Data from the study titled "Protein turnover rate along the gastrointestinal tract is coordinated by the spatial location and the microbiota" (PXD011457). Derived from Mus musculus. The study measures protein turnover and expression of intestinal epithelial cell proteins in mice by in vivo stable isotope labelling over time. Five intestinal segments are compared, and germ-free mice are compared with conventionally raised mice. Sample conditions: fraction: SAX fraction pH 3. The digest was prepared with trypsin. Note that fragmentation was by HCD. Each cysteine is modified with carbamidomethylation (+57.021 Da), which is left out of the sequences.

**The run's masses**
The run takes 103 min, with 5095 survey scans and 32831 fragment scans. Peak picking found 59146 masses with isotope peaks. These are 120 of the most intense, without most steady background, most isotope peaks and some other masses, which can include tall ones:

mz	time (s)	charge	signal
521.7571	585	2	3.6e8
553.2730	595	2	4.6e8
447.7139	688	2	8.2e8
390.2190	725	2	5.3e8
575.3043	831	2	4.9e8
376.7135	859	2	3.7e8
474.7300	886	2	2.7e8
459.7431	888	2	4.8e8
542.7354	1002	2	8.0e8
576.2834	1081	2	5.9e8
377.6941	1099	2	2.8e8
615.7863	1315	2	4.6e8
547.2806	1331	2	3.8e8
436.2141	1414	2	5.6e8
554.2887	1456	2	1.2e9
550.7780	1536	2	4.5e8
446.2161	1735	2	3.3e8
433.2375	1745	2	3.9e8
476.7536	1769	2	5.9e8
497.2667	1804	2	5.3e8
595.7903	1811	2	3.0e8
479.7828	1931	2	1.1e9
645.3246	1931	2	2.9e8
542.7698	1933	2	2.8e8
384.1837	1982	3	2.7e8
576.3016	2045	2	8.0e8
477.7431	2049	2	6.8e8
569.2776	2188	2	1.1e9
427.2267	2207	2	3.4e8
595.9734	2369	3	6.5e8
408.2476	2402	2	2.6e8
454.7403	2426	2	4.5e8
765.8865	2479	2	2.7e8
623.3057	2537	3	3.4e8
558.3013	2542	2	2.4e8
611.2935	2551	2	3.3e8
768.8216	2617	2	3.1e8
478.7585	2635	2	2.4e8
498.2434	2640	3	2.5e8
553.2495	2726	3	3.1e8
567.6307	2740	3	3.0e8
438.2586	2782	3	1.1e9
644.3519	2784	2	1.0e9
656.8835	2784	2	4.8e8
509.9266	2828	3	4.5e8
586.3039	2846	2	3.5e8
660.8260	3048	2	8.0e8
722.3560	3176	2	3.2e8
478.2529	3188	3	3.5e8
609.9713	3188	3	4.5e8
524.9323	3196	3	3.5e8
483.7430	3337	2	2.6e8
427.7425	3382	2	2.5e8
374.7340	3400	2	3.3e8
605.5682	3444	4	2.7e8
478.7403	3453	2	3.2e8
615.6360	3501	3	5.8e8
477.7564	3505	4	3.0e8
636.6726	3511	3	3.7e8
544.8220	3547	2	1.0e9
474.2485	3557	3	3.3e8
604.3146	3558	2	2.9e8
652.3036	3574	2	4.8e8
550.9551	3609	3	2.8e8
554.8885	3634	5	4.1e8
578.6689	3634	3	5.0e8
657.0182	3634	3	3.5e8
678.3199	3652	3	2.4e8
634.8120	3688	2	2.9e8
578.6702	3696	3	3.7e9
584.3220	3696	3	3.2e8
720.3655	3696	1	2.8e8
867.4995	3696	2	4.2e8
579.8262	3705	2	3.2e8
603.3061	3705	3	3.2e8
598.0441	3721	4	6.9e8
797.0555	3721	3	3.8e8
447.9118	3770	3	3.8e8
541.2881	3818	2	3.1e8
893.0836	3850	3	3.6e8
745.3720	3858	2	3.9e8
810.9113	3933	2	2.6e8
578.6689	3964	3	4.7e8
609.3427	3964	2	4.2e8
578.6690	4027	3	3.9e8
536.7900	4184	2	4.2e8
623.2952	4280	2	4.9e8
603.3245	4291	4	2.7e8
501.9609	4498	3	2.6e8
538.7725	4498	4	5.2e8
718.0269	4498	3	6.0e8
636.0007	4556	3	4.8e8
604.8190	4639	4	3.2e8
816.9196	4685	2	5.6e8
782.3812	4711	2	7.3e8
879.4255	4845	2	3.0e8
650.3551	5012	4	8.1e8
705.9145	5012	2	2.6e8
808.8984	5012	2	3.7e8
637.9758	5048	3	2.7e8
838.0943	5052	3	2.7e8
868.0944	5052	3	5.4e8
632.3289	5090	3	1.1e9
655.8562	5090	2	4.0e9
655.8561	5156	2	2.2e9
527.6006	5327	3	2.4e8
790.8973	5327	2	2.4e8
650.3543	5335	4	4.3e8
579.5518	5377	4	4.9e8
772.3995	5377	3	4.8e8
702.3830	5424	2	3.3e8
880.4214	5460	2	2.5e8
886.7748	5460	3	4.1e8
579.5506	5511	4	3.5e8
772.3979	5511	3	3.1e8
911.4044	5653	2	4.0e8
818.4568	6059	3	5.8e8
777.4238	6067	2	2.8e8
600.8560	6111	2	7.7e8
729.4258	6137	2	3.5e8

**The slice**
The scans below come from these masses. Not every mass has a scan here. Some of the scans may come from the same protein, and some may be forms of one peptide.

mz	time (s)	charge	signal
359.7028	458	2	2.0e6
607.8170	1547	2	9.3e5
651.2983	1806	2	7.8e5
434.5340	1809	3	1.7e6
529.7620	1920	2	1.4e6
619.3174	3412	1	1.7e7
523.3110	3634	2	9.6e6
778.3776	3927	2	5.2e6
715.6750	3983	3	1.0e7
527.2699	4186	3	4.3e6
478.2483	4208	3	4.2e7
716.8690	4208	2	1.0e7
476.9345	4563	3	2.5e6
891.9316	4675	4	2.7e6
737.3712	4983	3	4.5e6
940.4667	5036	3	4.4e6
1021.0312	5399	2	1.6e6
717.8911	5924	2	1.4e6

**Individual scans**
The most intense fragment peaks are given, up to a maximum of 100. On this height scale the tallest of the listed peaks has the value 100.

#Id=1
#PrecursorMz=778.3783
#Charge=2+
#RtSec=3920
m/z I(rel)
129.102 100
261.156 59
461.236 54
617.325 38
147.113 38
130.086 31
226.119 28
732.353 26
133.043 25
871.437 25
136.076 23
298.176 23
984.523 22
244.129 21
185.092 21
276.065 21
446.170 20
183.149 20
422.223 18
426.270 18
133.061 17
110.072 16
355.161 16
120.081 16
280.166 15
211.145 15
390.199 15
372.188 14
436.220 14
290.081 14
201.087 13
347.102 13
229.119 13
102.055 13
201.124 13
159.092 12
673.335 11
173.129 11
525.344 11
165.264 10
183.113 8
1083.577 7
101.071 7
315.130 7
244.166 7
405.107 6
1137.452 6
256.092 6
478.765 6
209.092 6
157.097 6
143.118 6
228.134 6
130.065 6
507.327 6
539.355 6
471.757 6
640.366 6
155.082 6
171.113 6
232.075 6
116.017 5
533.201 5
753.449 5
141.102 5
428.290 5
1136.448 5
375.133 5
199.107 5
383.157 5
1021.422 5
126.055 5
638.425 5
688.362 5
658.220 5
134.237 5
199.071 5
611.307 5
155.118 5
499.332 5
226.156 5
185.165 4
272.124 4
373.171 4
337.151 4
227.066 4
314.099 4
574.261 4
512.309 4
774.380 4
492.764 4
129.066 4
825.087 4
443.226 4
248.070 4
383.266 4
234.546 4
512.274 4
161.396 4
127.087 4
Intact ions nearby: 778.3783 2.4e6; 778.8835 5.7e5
Annotation: none
Suggested sequence: not identified

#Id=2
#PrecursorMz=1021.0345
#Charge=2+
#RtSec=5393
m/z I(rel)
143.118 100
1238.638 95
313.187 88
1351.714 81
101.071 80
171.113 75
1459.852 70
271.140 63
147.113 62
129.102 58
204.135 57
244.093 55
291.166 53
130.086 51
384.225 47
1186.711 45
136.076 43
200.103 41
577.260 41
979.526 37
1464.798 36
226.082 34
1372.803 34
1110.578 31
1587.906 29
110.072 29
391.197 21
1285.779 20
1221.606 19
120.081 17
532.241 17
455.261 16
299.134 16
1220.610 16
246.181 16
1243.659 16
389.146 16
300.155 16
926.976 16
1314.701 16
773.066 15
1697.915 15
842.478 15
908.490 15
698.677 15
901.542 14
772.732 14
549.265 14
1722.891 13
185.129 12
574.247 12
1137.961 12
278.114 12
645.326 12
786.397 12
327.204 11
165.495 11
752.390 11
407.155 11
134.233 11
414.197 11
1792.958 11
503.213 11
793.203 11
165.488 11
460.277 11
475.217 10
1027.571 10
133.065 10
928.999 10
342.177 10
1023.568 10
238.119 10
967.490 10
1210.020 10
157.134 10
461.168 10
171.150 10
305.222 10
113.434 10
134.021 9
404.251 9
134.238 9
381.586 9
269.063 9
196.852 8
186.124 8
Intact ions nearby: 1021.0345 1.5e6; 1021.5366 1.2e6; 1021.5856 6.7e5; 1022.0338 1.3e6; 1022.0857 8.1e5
Annotation:
  147.113 y1 +K
  204.135 y2 +G
  291.166 y3 +S
  404.251 y4 +L
  752.390 y7 +YGQ
  908.490 y8 +R
  979.526 y9 +A
  1110.578 y10 +M
  1238.638 y11 +Q
  1351.714 y12 +I
  1464.798 y13 +L
  171.113 b2 +AV
  300.155 b3 +E
  414.197 b4 +N
  577.260 b5 +Y
  645.326 b11++
  129.102 y1-H2O
  130.086 y1-NH3
  186.124 y2-H2O
  1220.610 y11-H2O
  1221.606 y11-NH3
  926.976 y16-H2O++
  786.397 b7-NH3
  143.118 a2
  549.265 a5
  226.082 EN-H2O internal
  244.093 EN internal
  278.114 NY internal
  389.146 ENY-H2O internal
  391.197 NYL internal
  407.155 ENY internal
  101.071 imm Q
  136.076 imm Y
Suggested sequence: AVENYLIQMARYGQLSGK
Confidence: almost certain
From: Programmed cell death protein 5 (Pdcd5, P56812)

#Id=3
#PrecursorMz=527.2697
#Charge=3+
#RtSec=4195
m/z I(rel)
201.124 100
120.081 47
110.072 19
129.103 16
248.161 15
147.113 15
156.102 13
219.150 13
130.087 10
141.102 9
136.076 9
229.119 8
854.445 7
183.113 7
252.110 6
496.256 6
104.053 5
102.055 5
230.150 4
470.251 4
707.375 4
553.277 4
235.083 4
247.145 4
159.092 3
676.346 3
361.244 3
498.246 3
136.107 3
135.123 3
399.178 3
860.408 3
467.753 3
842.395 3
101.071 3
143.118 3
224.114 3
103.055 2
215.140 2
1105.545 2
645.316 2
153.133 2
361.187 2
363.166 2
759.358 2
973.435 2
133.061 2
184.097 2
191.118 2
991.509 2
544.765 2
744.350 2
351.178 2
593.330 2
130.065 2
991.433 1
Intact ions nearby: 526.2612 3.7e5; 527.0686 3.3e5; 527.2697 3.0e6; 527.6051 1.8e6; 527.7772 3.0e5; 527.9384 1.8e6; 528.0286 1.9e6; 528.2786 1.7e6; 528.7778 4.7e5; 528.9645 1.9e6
Annotation:
  147.113 y1 +K
  248.161 y2 +T
  361.244 y3 +I
  593.330 y5 +TM
  707.375 y6 +N
  854.445 y7 +F
  991.509 y8 +H
  496.256 y8++
  1105.545 y9 +N
  553.277 y9++
  676.346 y11++ +FV
  229.119 b2 +DI
  544.765 b9++
  129.103 y1-H2O
  130.087 y1-NH3
  230.150 y2-H2O
  201.124 a2
  215.140 IT internal
  219.150 FV-CO internal
  224.114 NH-CO internal
  247.145 FV internal
  252.110 NH internal
  351.178 VNH internal
  361.187 FVN internal
  363.166 FNT internal
  399.178 NHF internal
  498.246 FVNH internal
  104.053 imm M
  110.072 imm H
  120.081 imm F
Suggested sequence: DIFVNHFNTMITK
Confidence: almost certain
From: Sterile alpha motif domain-containing protein 9-like (Samd9l, Q69Z37)

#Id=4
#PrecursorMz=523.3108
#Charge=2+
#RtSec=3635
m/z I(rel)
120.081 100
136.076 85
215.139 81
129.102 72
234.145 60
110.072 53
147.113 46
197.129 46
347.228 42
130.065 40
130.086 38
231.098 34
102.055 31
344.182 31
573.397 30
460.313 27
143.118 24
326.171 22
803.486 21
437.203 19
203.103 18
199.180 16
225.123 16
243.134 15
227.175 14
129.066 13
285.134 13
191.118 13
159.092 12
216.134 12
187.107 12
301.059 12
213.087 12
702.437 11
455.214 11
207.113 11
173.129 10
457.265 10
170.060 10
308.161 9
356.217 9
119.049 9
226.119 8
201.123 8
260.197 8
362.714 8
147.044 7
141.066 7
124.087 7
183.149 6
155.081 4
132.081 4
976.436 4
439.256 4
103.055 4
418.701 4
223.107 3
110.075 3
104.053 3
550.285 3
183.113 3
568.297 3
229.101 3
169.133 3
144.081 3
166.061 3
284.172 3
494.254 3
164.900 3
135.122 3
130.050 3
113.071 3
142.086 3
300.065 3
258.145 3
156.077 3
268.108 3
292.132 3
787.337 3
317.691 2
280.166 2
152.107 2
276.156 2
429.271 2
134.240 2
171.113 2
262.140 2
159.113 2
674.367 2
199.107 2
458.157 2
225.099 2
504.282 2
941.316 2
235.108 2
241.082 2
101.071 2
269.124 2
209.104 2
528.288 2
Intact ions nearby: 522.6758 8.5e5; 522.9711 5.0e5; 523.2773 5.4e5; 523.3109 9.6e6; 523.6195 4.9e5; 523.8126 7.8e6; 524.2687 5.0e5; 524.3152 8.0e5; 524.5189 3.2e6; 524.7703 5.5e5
Annotation:
  147.113 y1 +K
  234.145 y2 +S
  347.228 y3 +L
  460.313 y4 +L
  573.397 y5 +L
  702.437 y6 +E
  803.486 y7 +T
  243.134 b2 +EL
  344.182 b3 +T
  129.102 y1-H2O
  130.086 y1-NH3
  216.134 y2-H2O
  225.123 b2-H2O
  326.171 b3-H2O
  455.214 b4-H2O
  568.297 b5-H2O
  102.055 a1
  215.139 a2
  356.217 ELL internal
  457.265 LTEL internal
Suggested sequence: ELTELLLSK
Confidence: almost certain
From: Sterile alpha motif domain-containing protein 9-like (Samd9l, Q69Z37)

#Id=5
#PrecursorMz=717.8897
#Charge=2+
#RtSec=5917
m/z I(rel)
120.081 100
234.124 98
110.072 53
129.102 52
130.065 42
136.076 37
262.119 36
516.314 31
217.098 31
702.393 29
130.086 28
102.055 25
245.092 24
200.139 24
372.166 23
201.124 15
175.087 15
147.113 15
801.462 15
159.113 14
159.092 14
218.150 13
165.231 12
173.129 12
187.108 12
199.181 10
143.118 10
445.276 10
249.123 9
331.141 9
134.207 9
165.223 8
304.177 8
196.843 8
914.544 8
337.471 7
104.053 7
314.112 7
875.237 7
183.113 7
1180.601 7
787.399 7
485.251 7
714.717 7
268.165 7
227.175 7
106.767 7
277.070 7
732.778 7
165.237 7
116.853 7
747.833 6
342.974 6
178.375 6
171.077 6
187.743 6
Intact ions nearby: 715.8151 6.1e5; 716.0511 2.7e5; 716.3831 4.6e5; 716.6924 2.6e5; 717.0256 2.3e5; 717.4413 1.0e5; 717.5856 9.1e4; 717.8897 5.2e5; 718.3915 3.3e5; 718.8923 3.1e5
Annotation:
  147.113 y1 +K
  218.150 y2 +A
  445.276 y4 +NL
  516.314 y5 +A
  702.393 y6 +W
  801.462 y7 +V
  914.544 y8 +L
  262.119 b2 +NF
  129.102 y1-H2O
  130.086 y1-NH3
  200.139 y2-H2O
  201.124 y2-NH3
  245.092 b2-NH3
  331.141 b3-H2O
  234.124 a2
  372.166 WAN internal
  485.251 WANL internal
  120.081 imm F
  159.092 imm W
Suggested sequence: NFSTALVWANLAK
Confidence: almost certain
From: Sterile alpha motif domain-containing protein 9-like (Samd9l, Q69Z37)

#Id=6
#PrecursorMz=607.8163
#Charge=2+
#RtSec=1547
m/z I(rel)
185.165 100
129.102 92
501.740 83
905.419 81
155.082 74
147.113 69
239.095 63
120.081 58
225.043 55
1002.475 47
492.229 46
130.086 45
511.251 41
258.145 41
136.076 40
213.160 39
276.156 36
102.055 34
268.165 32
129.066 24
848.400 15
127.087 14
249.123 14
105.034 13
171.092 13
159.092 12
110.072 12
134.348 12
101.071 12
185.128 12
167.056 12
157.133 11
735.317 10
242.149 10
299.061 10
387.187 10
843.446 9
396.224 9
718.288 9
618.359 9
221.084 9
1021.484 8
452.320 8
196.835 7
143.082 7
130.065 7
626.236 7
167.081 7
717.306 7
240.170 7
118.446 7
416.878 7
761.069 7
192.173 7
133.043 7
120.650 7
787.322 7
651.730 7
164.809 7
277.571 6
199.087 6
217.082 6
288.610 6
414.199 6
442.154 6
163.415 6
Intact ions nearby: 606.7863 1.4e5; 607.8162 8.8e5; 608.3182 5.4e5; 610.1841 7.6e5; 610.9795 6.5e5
Annotation:
  147.113 y1 +K
  276.156 y2 +E
  492.229 y4 +SE
  735.317 y6 +QD
  848.400 y7 +L
  905.419 y8 +G
  1002.475 y9 +P
  501.740 y9++
  213.160 b2 +LV
  129.102 y1-H2O
  130.086 y1-NH3
  258.145 y2-H2O
  387.187 y3-H2O
  717.306 y6-H2O
  718.288 y6-NH3
  185.165 a2
  127.087 PG-CO internal
  155.082 PG internal
  217.082 SE internal
  242.149 LQ internal
  268.165 PGL internal
  396.224 PGLQ internal
  414.199 GLQD internal
  511.251 PGLQD internal
  101.071 imm Q
  102.055 imm E
Suggested sequence: LVPGLQDSEEK
Confidence: almost certain
From: Polycomb group RING finger protein 1 (Pcgf1, Q8R023)

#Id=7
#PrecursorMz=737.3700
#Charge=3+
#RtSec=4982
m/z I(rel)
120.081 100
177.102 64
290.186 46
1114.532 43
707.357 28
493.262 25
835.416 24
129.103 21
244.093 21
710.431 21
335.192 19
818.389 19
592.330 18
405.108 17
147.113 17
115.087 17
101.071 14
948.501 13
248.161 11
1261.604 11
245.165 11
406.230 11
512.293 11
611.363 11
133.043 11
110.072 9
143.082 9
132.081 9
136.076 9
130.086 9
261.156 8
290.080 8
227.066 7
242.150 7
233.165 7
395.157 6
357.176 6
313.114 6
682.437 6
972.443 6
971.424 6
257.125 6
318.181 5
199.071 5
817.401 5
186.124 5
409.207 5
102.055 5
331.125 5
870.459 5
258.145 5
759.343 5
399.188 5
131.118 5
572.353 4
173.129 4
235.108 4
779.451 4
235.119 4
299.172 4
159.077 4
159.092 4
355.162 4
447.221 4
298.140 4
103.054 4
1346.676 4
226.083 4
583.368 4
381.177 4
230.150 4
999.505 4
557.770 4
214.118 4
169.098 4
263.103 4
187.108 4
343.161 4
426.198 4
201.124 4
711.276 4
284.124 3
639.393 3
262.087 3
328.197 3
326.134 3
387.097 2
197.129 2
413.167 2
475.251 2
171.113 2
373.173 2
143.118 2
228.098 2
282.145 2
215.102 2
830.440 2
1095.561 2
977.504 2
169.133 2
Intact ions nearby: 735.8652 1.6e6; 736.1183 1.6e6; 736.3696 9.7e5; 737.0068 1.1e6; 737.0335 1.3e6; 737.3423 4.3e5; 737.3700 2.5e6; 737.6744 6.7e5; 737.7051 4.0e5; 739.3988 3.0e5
Annotation:
  147.113 y1 +K
  248.161 y2 +T
  335.192 y3 +S
  406.230 y4 +A
  493.262 y5 +S
  592.330 y6 +V
  707.357 y7 +D
  835.416 y8 +Q
  948.501 y9 +L
  1095.561 y10 +F
  143.082 b2 +AA
  257.125 b3 +N
  512.293 b5 +VR
  611.363 b6 +V
  710.431 b7 +V
  870.459 b8 +C
  999.505 b9 +E
  1114.532 b10 +D
  557.770 b10++
  1261.604 b11 +F
  129.103 y1-H2O
  130.086 y1-NH3
  230.150 y2-H2O
  475.251 y5-H2O
  817.401 y8-H2O
  818.389 y8-NH3
  409.207 y8-H2O++
  115.087 a2
  583.368 a6
  682.437 a7
  159.077 SA internal
  169.098 VS-H2O internal
  186.124 NV-CO internal
  187.108 VS internal
  214.118 NV internal
  215.102 DV internal
  235.108 DF-CO internal
  242.150 LQ internal
  244.093 QD internal
  258.145 VSA internal
  262.087 CE-CO internal
  263.103 DF internal
  290.080 CE internal
  343.161 QDV internal
  357.176 LQD internal
  373.173 DVSA internal
  387.097 CED-H2O internal
  405.108 CED internal
  101.071 imm Q
  102.055 imm E
  120.081 imm F
  133.043 imm C(cam)
Suggested sequence: AANVRVVCEDFLQDVSASTK at M+1
Confidence: almost certain
From: a variant or close relative of Poly [ADP-ribose] polymerase 1 (Parp1, P11103)

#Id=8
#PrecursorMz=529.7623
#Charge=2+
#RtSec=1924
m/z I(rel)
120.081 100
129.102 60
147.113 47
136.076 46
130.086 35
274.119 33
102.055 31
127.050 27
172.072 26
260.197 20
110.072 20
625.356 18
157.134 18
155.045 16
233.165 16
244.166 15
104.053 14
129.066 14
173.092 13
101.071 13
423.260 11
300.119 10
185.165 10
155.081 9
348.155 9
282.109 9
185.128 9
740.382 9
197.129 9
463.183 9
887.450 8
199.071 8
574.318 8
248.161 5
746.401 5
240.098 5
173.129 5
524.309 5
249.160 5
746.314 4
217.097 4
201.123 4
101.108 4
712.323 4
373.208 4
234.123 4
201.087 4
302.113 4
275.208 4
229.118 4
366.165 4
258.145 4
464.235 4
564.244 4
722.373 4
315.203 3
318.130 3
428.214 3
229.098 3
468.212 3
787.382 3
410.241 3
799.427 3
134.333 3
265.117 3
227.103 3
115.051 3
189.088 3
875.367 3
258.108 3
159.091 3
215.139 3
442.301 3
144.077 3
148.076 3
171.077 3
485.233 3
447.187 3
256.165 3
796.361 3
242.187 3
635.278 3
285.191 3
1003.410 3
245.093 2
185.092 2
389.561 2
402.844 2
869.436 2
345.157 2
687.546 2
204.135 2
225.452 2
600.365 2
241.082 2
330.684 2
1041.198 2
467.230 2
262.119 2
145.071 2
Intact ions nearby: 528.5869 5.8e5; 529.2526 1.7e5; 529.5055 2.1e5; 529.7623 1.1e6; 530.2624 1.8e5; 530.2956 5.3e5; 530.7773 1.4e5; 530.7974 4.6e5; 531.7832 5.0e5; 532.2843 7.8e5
Annotation:
  147.113 y1 +K
  260.197 y2 +I
  423.260 y3 +Y
  524.309 y4 +T
  625.356 y5 +T
  740.382 y6 +D
  887.450 y7 +F
  172.072 b2 +GN
  129.102 y1-H2O
  130.086 y1-NH3
  242.187 y2-H2O
  722.373 y6-H2O
  869.436 y7-H2O
  155.045 b2-NH3
  302.113 b3-NH3
  144.077 a2
  300.119 DTT-H2O internal
  318.130 DTT internal
  348.155 TTY-H2O internal
  366.165 TTY internal
  101.108 imm K
  120.081 imm F
  136.076 imm Y
Suggested sequence: GNFDTTYIK
Confidence: almost certain
From: Sterile alpha motif domain-containing protein 9-like (Samd9l, Q69Z37)

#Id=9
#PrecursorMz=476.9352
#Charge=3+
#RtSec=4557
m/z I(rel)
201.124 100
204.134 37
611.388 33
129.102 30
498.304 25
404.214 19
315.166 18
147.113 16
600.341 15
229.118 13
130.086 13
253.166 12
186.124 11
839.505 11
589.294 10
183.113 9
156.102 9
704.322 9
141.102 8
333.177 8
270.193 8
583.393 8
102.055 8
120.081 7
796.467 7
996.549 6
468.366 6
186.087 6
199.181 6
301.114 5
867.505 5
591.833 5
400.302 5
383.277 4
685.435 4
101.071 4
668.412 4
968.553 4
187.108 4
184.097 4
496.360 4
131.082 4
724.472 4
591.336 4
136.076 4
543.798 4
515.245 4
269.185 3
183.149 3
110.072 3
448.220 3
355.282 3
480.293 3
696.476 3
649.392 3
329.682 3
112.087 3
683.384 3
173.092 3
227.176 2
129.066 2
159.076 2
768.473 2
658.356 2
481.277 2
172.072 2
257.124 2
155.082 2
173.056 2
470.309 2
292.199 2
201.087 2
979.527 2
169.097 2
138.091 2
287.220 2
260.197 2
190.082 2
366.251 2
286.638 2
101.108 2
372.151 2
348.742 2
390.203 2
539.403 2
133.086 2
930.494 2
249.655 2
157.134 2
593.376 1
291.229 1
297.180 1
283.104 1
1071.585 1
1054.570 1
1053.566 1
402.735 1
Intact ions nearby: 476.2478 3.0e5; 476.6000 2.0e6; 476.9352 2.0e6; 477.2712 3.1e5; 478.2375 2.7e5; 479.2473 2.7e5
Annotation:
  147.113 y1 +K
  204.134 y2 +G
  333.177 y3 +E
  404.214 y4 +A
  589.294 y6 +GQ
  704.322 y7 +D
  930.494 y9 +LL
  543.798 y10++ +R
  600.341 y11++ +L
  229.118 b2 +DL
  498.304 b4 +LR
  249.655 b4++
  611.388 b5 +L
  724.472 b6 +L
  839.505 b7 +D
  129.102 y1-H2O
  130.086 y1-NH3
  186.124 y2-H2O
  187.108 y2-NH3
  315.166 y3-H2O
  515.245 y5-NH3
  286.638 y6-NH3++
  591.336 y11-H2O++
  591.833 y11-NH3++
  480.293 b4-H2O
  481.277 b4-NH3
  593.376 b5-H2O
  201.124 a2
  470.309 a4
  583.393 a5
  696.476 a6
  173.056 DG internal
  173.092 AE-CO internal
  186.087 GQ internal
  199.181 LL-CO internal
  201.087 AE internal
  227.176 LL internal
  257.124 GQA internal
  270.193 LR internal
  301.114 DGQ internal
  372.151 DGQA internal
  383.277 LLR internal
  496.360 LLRL internal
  101.071 imm Q
  101.108 imm K
  102.055 imm E
  112.087 imm R-NH3
Suggested sequence: DLLRLLDGQAEGK at M+1
Confidence: almost certain
From: Sterile alpha motif domain-containing protein 9-like (Samd9l, Q69Z37)

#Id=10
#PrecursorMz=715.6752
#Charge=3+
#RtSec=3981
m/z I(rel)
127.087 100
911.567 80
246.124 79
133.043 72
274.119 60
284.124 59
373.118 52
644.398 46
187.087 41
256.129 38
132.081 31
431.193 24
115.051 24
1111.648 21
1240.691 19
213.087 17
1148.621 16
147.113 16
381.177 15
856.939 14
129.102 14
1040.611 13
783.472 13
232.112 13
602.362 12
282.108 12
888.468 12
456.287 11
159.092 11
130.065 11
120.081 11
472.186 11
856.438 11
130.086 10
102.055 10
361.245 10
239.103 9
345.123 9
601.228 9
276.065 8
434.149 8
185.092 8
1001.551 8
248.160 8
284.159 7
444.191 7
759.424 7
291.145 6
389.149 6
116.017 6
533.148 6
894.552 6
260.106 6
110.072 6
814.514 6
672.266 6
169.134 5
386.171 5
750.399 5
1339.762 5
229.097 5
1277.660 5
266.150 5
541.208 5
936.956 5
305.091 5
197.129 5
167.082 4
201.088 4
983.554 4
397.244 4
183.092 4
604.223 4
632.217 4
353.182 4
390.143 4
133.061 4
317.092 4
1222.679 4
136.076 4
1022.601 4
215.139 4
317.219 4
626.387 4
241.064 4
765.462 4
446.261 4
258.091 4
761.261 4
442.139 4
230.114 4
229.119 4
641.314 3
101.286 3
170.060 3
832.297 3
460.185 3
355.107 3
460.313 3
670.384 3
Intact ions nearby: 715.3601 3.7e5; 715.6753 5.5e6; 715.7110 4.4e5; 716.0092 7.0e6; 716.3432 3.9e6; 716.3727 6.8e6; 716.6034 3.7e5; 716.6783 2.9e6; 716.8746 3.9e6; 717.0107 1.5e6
Annotation:
  147.113 y1 +K
  317.219 y3 +GL
  446.261 y4 +E
  602.362 y5 +R
  814.514 y7 +VI
  911.567 y8 +P
  456.287 y8++
  1040.611 y9 +E
  1111.648 y10 +A
  1240.691 y11 +E
  1339.762 y12 +V
  670.384 y12++
  750.399 y13++ +C
  856.438 y15++ +PD
  274.119 b2 +SW
  434.149 b3 +C
  129.102 y1-H2O
  130.086 y1-NH3
  1022.601 y9-H2O
  1222.679 y11-H2O
  246.124 a2
  373.118 CPD internal
  389.149 CVE internal
  460.185 CVEA internal
  472.186 PDCV internal
  533.148 CPDC internal
  601.228 PDCVE internal
  672.266 PDCVEA internal
  102.055 imm E
  133.043 imm C(cam)
  159.092 imm W
  856.939 y15++ 13C
Suggested sequence: SWCPDCVEAEPVIREGLK
Confidence: almost certain
From: Thioredoxin domain-containing protein 17 (Txndc17, Q9CQM5)

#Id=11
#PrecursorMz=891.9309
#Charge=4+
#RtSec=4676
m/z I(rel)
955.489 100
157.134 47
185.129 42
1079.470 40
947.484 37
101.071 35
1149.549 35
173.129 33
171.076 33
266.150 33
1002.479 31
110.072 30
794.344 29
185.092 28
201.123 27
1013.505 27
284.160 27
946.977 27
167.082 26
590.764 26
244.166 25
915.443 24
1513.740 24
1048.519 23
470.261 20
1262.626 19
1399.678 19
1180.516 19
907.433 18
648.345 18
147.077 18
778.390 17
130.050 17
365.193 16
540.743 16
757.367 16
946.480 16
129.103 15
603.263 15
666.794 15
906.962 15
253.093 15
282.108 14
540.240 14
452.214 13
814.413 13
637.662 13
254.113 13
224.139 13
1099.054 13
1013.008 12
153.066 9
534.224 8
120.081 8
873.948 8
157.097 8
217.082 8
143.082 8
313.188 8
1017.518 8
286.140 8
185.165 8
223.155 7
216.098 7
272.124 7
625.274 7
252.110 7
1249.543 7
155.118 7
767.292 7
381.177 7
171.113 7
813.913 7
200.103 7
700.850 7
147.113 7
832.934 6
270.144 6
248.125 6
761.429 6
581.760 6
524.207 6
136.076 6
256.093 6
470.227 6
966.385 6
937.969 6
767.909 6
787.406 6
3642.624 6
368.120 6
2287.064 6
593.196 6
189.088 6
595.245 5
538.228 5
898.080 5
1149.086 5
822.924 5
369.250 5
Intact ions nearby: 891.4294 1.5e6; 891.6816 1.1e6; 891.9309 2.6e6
Annotation:
  147.077 y1 +Q
  248.125 y2 +T
  778.390 y6
  915.443 y7 +H
  1002.479 y8 +S
  1149.549 y9 +F
  1262.626 y10 +L
  1399.678 y11 +H
  1513.740 y12 +N
  757.367 y12++
  813.913 y13++ +I
  906.962 y15++ +SV
  955.489 y16++ +P
  1013.008 y17++ +D
  1048.519 y18++ +A
  185.129 b2 +IA
  313.188 b3 +Q
  794.344 b7
  907.433 b8 +L
  1079.470 b10 +GD
  540.240 b10++
  1180.516 b11 +T
  590.764 b11++
  130.050 y1-NH3
  946.480 y16-H2O++
  946.977 y16-NH3++
  581.760 b11-H2O++
  1249.543 b12-H2O
  625.274 b12-H2O++
  157.134 a2
  157.097 PS-CO internal
  167.082 PS-H2O internal
  171.076 TS-H2O internal
  171.113 LG internal
  173.129 TV-CO internal
  185.092 PS internal
  189.088 TS internal
  200.103 AQ internal
  201.123 TV internal
  217.082 DT internal
  252.110 NH internal
  253.093 DH internal
  266.150 PSV-H2O internal
  284.160 PSV internal
  286.140 DLG internal
  365.193 INH internal
  368.120 DHD internal
  648.345 PSVINH internal
  101.071 imm Q
  110.072 imm H
  120.081 imm F
  540.743 b10++ 13C
  814.413 y13++ 13C
  947.484 y16-NH3++ 13C
  1013.505 y17++ 13C
Suggested sequence: IAQNDHDLGDTSTVADPSVINHLFSHRCLTTQ at M+2
Confidence: almost certain
From: Acetyl-coenzyme A synthetase, cytoplasmic (Acss2, Q9QXG4)

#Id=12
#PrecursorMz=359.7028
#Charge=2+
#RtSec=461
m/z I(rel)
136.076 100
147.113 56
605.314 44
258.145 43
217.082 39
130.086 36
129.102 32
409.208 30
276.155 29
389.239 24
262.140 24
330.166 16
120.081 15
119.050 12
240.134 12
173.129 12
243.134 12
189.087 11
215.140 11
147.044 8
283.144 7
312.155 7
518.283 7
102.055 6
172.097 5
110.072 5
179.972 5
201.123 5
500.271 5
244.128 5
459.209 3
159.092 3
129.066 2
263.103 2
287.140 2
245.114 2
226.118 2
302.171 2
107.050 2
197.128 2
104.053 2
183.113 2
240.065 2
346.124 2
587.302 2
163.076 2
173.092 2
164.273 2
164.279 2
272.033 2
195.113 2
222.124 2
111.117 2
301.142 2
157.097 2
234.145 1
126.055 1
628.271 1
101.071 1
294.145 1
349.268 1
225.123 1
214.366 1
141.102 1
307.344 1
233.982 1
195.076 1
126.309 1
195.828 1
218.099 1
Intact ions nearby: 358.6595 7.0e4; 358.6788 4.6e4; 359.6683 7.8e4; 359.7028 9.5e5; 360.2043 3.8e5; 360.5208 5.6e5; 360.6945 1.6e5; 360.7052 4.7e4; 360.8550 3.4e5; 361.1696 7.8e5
Annotation:
  276.155 y3 +GLS
  389.239 y4 +L
  518.283 y5 +E
  605.314 y6 +S
  201.123 b2 +LS
  330.166 b3 +E
  500.271 b5 +LG
  258.145 y3-H2O
  587.302 y6-H2O
  183.113 b2-H2O
  312.155 b3-H2O
  173.129 a2
  302.171 a3
  102.055 imm E
Suggested sequence: LSELGLS
Confidence: about even
Other candidates: LSLEGLS (less likely); LSIEGIS (less likely)

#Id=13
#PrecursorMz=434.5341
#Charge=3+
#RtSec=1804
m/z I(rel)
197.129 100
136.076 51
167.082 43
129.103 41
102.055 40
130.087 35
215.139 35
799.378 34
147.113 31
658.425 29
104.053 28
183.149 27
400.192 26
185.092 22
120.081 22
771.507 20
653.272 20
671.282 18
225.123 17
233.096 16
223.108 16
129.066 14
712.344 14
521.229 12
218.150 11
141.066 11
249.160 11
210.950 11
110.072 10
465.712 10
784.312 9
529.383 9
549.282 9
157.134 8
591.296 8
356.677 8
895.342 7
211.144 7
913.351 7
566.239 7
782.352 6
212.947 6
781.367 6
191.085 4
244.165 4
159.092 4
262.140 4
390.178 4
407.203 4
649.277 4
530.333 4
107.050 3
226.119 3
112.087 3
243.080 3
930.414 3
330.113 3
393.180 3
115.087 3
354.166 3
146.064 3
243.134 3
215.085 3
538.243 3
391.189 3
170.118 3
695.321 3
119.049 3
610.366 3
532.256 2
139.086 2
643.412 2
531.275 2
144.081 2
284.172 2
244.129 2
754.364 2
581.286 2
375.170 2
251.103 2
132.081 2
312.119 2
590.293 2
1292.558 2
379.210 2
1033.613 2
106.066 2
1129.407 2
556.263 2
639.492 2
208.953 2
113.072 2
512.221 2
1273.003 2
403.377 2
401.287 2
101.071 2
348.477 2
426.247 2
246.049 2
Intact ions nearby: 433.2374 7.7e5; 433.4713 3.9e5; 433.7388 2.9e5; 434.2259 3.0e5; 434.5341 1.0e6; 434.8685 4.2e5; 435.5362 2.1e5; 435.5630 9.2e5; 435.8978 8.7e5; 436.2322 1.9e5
Annotation:
  147.113 y1 +K
  262.140 y2 +D
  393.180 y3 +M
  549.282 y4 +R
  712.344 y5 +Y
  356.677 y5++
  799.378 y6 +S
  400.192 y6++
  930.414 y7 +M
  465.712 y7++
  243.134 b2 +EL
  129.103 y1-H2O
  130.087 y1-NH3
  244.129 y2-H2O
  375.170 y3-H2O
  531.275 y4-H2O
  532.256 y4-NH3
  695.321 y5-NH3
  781.367 y6-H2O
  782.352 y6-NH3
  391.189 y6-H2O++
  521.229 y8-H2O++
  225.123 b2-H2O
  354.166 b3-H2O
  512.221 b8-NH3++
  102.055 a1
  215.139 a2
  407.203 SYR internal
  538.243 MSYR internal
  566.239 YRMD internal
  104.053 imm M
  112.087 imm R-NH3
  136.076 imm Y
Suggested sequence: ELEMSYRMDK
Confidence: almost certain
From: Sterile alpha motif domain-containing protein 9-like (Samd9l, Q69Z37)

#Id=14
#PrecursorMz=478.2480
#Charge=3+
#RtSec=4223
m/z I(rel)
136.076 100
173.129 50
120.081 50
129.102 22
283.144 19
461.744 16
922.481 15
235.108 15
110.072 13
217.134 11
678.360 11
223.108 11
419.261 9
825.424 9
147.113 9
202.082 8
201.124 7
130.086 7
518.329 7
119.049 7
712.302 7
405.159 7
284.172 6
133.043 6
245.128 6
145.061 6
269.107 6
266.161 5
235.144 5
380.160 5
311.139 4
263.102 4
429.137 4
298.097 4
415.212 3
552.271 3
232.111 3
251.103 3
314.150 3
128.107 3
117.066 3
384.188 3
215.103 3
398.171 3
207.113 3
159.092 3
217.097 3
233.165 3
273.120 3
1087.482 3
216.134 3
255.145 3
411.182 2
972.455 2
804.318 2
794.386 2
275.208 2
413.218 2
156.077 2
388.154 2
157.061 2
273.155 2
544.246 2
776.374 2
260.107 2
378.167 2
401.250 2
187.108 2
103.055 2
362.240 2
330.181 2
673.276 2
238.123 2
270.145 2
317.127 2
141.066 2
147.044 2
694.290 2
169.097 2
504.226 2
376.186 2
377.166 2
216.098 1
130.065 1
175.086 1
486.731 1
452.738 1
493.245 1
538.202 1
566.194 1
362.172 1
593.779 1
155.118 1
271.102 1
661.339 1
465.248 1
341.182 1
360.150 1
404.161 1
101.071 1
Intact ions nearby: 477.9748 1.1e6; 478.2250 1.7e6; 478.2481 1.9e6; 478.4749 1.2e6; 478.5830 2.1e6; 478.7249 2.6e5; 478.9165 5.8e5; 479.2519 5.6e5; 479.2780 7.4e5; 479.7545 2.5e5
Annotation:
  147.113 y1 +K
  275.208 y2 +K
  362.240 y3 +S
  419.261 y4 +G
  518.329 y5 +V
  678.360 y6 +C
  825.424 y7 +F
  413.218 y7++
  922.481 y8 +P
  461.744 y8++
  311.139 b2 +YF
  398.171 b3 +S
  129.102 y1-H2O
  130.086 y1-NH3
  401.250 y4-H2O
  661.339 y6-NH3
  452.738 y8-H2O++
  380.160 b3-H2O
  493.245 b4-H2O
  283.144 a2
  117.066 GS-CO internal
  145.061 GS internal
  173.129 SL-CO internal
  201.124 SL internal
  207.113 FS-CO internal
  216.134 SK internal
  217.097 FS-H2O internal
  217.134 PF-CO internal
  232.111 CV-CO internal
  235.108 FS internal
  245.128 PF internal
  255.145 GSK-H2O internal
  260.107 CV internal
  273.155 GSK internal
  317.127 CVG internal
  404.161 CVGS internal
  405.159 PFC internal
  504.226 PFCV internal
  120.081 imm F
  133.043 imm C(cam)
  136.076 imm Y
Suggested sequence: YFSLPFCVGSKK
Confidence: almost certain
From: Transmembrane 9 superfamily member 3 (Tm9sf3, Q9ET30)

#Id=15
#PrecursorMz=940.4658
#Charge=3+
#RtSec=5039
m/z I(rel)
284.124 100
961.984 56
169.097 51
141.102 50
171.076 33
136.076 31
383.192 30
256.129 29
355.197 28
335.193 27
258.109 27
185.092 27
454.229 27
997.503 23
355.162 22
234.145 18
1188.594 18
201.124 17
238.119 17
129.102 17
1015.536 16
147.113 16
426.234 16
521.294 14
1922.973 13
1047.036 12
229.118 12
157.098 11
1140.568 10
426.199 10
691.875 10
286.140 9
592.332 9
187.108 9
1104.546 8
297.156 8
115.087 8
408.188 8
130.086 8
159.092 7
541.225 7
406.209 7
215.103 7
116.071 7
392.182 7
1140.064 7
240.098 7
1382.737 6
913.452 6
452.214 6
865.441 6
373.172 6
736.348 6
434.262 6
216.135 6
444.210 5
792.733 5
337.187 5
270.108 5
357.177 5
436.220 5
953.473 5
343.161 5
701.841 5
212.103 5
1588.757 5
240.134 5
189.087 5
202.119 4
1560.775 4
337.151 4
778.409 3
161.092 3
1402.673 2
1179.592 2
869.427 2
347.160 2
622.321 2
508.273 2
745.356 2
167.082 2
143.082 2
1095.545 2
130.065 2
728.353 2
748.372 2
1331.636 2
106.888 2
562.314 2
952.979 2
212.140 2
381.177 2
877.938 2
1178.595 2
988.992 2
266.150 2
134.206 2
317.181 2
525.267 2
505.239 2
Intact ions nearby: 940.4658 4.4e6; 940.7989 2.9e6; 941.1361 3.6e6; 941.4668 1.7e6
Annotation:
  147.113 y1 +K
  234.145 y2 +S
  335.193 y3 +T
  434.262 y4 +V
  521.294 y5 +S
  592.332 y6 +A
  778.409 y7 +W
  865.441 y8 +S
  1382.737 y12
  691.875 y12++
  877.938 y15++ +QED
  913.452 y16++ +A
  1922.973 y17 +P
  961.984 y17++
  997.503 y18++ +A
  1047.036 y19++ +V
  1104.546 y20++ +D
  1140.064 y21++ +A
  1188.594 y22++ +P
  189.087 b2 +ST
  373.172 b4 +SP
  444.210 b5 +A
  129.102 y1-H2O
  130.086 y1-NH3
  216.135 y2-H2O
  317.181 y3-H2O
  159.092 y3-H2O++
  1095.545 y10-H2O
  869.427 y15-NH3++
  952.979 y17-H2O++
  953.473 y17-NH3++
  988.992 y18-NH3++
  1179.592 y22-H2O++
  171.076 b2-H2O
  258.109 b3-H2O
  355.162 b4-H2O
  426.199 b5-H2O
  161.092 a2
  238.119 SPA-H2O internal
  240.134 APA internal
  256.129 SPA internal
  266.150 PAP internal
  284.124 PAD internal
  286.140 TSP internal
  297.156 PAQ internal
  337.187 PAPA internal
  357.177 TSPA internal
  383.192 PADV internal
  452.214 PAPAD internal
  454.229 PADVA internal
  541.225 PAQED internal
  1140.568 y21++ 13C
Suggested sequence: STSPAPADVAPAQEDLRTFSWASVTSK
Confidence: almost certain
From: Ras GTPase-activating protein-binding protein 1 (G3bp1, P97855)

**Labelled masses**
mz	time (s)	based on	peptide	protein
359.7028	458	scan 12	LSELGLS (only a guess)	-
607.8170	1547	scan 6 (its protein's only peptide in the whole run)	LVPGLQDSEEK	Pcgf1 (rests on one peptide)
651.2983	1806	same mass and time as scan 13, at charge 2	ELEMSYRMDK	Samd9l
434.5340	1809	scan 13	ELEMSYRMDK	Samd9l
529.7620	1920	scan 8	GNFDTTYIK	Samd9l
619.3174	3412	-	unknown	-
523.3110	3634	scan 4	ELTELLLSK	Samd9l
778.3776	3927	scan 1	unknown	-
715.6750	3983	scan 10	SWCPDCVEAEPVIREGLK	Txndc17
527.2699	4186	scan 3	DIFVNHFNTMITK	Samd9l
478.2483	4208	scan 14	YFSLPFCVGSKK	Tm9sf3
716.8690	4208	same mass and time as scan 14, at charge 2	YFSLPFCVGSKK	Tm9sf3
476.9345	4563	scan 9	DLLRLLDGQAEGK at M+1	Samd9l
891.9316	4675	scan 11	IAQNDHDLGDTSTVADPSVINHLFSHRCLTTQ at M+2	Acss2
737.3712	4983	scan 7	AANVRVVCEDFLQDVSASTK at M+1	a variant or close relative of Parp1
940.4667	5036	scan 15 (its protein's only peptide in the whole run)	STSPAPADVAPAQEDLRTFSWASVTSK	G3bp1 (rests on one peptide)
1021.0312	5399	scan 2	AVENYLIQMARYGQLSGK	Pdcd5
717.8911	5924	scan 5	NFSTALVWANLAK	Samd9l

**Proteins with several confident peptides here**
- Scans 3, 4, 5, 8, 9 and 13: 6 peptides of Sterile alpha motif domain-containing protein 9-like (Samd9l, Q69Z37). These scans cover residues 254-266, 885-893, 990-999, 1089-1101, 1259-1267 and 1497-1509 of its 1561 residues.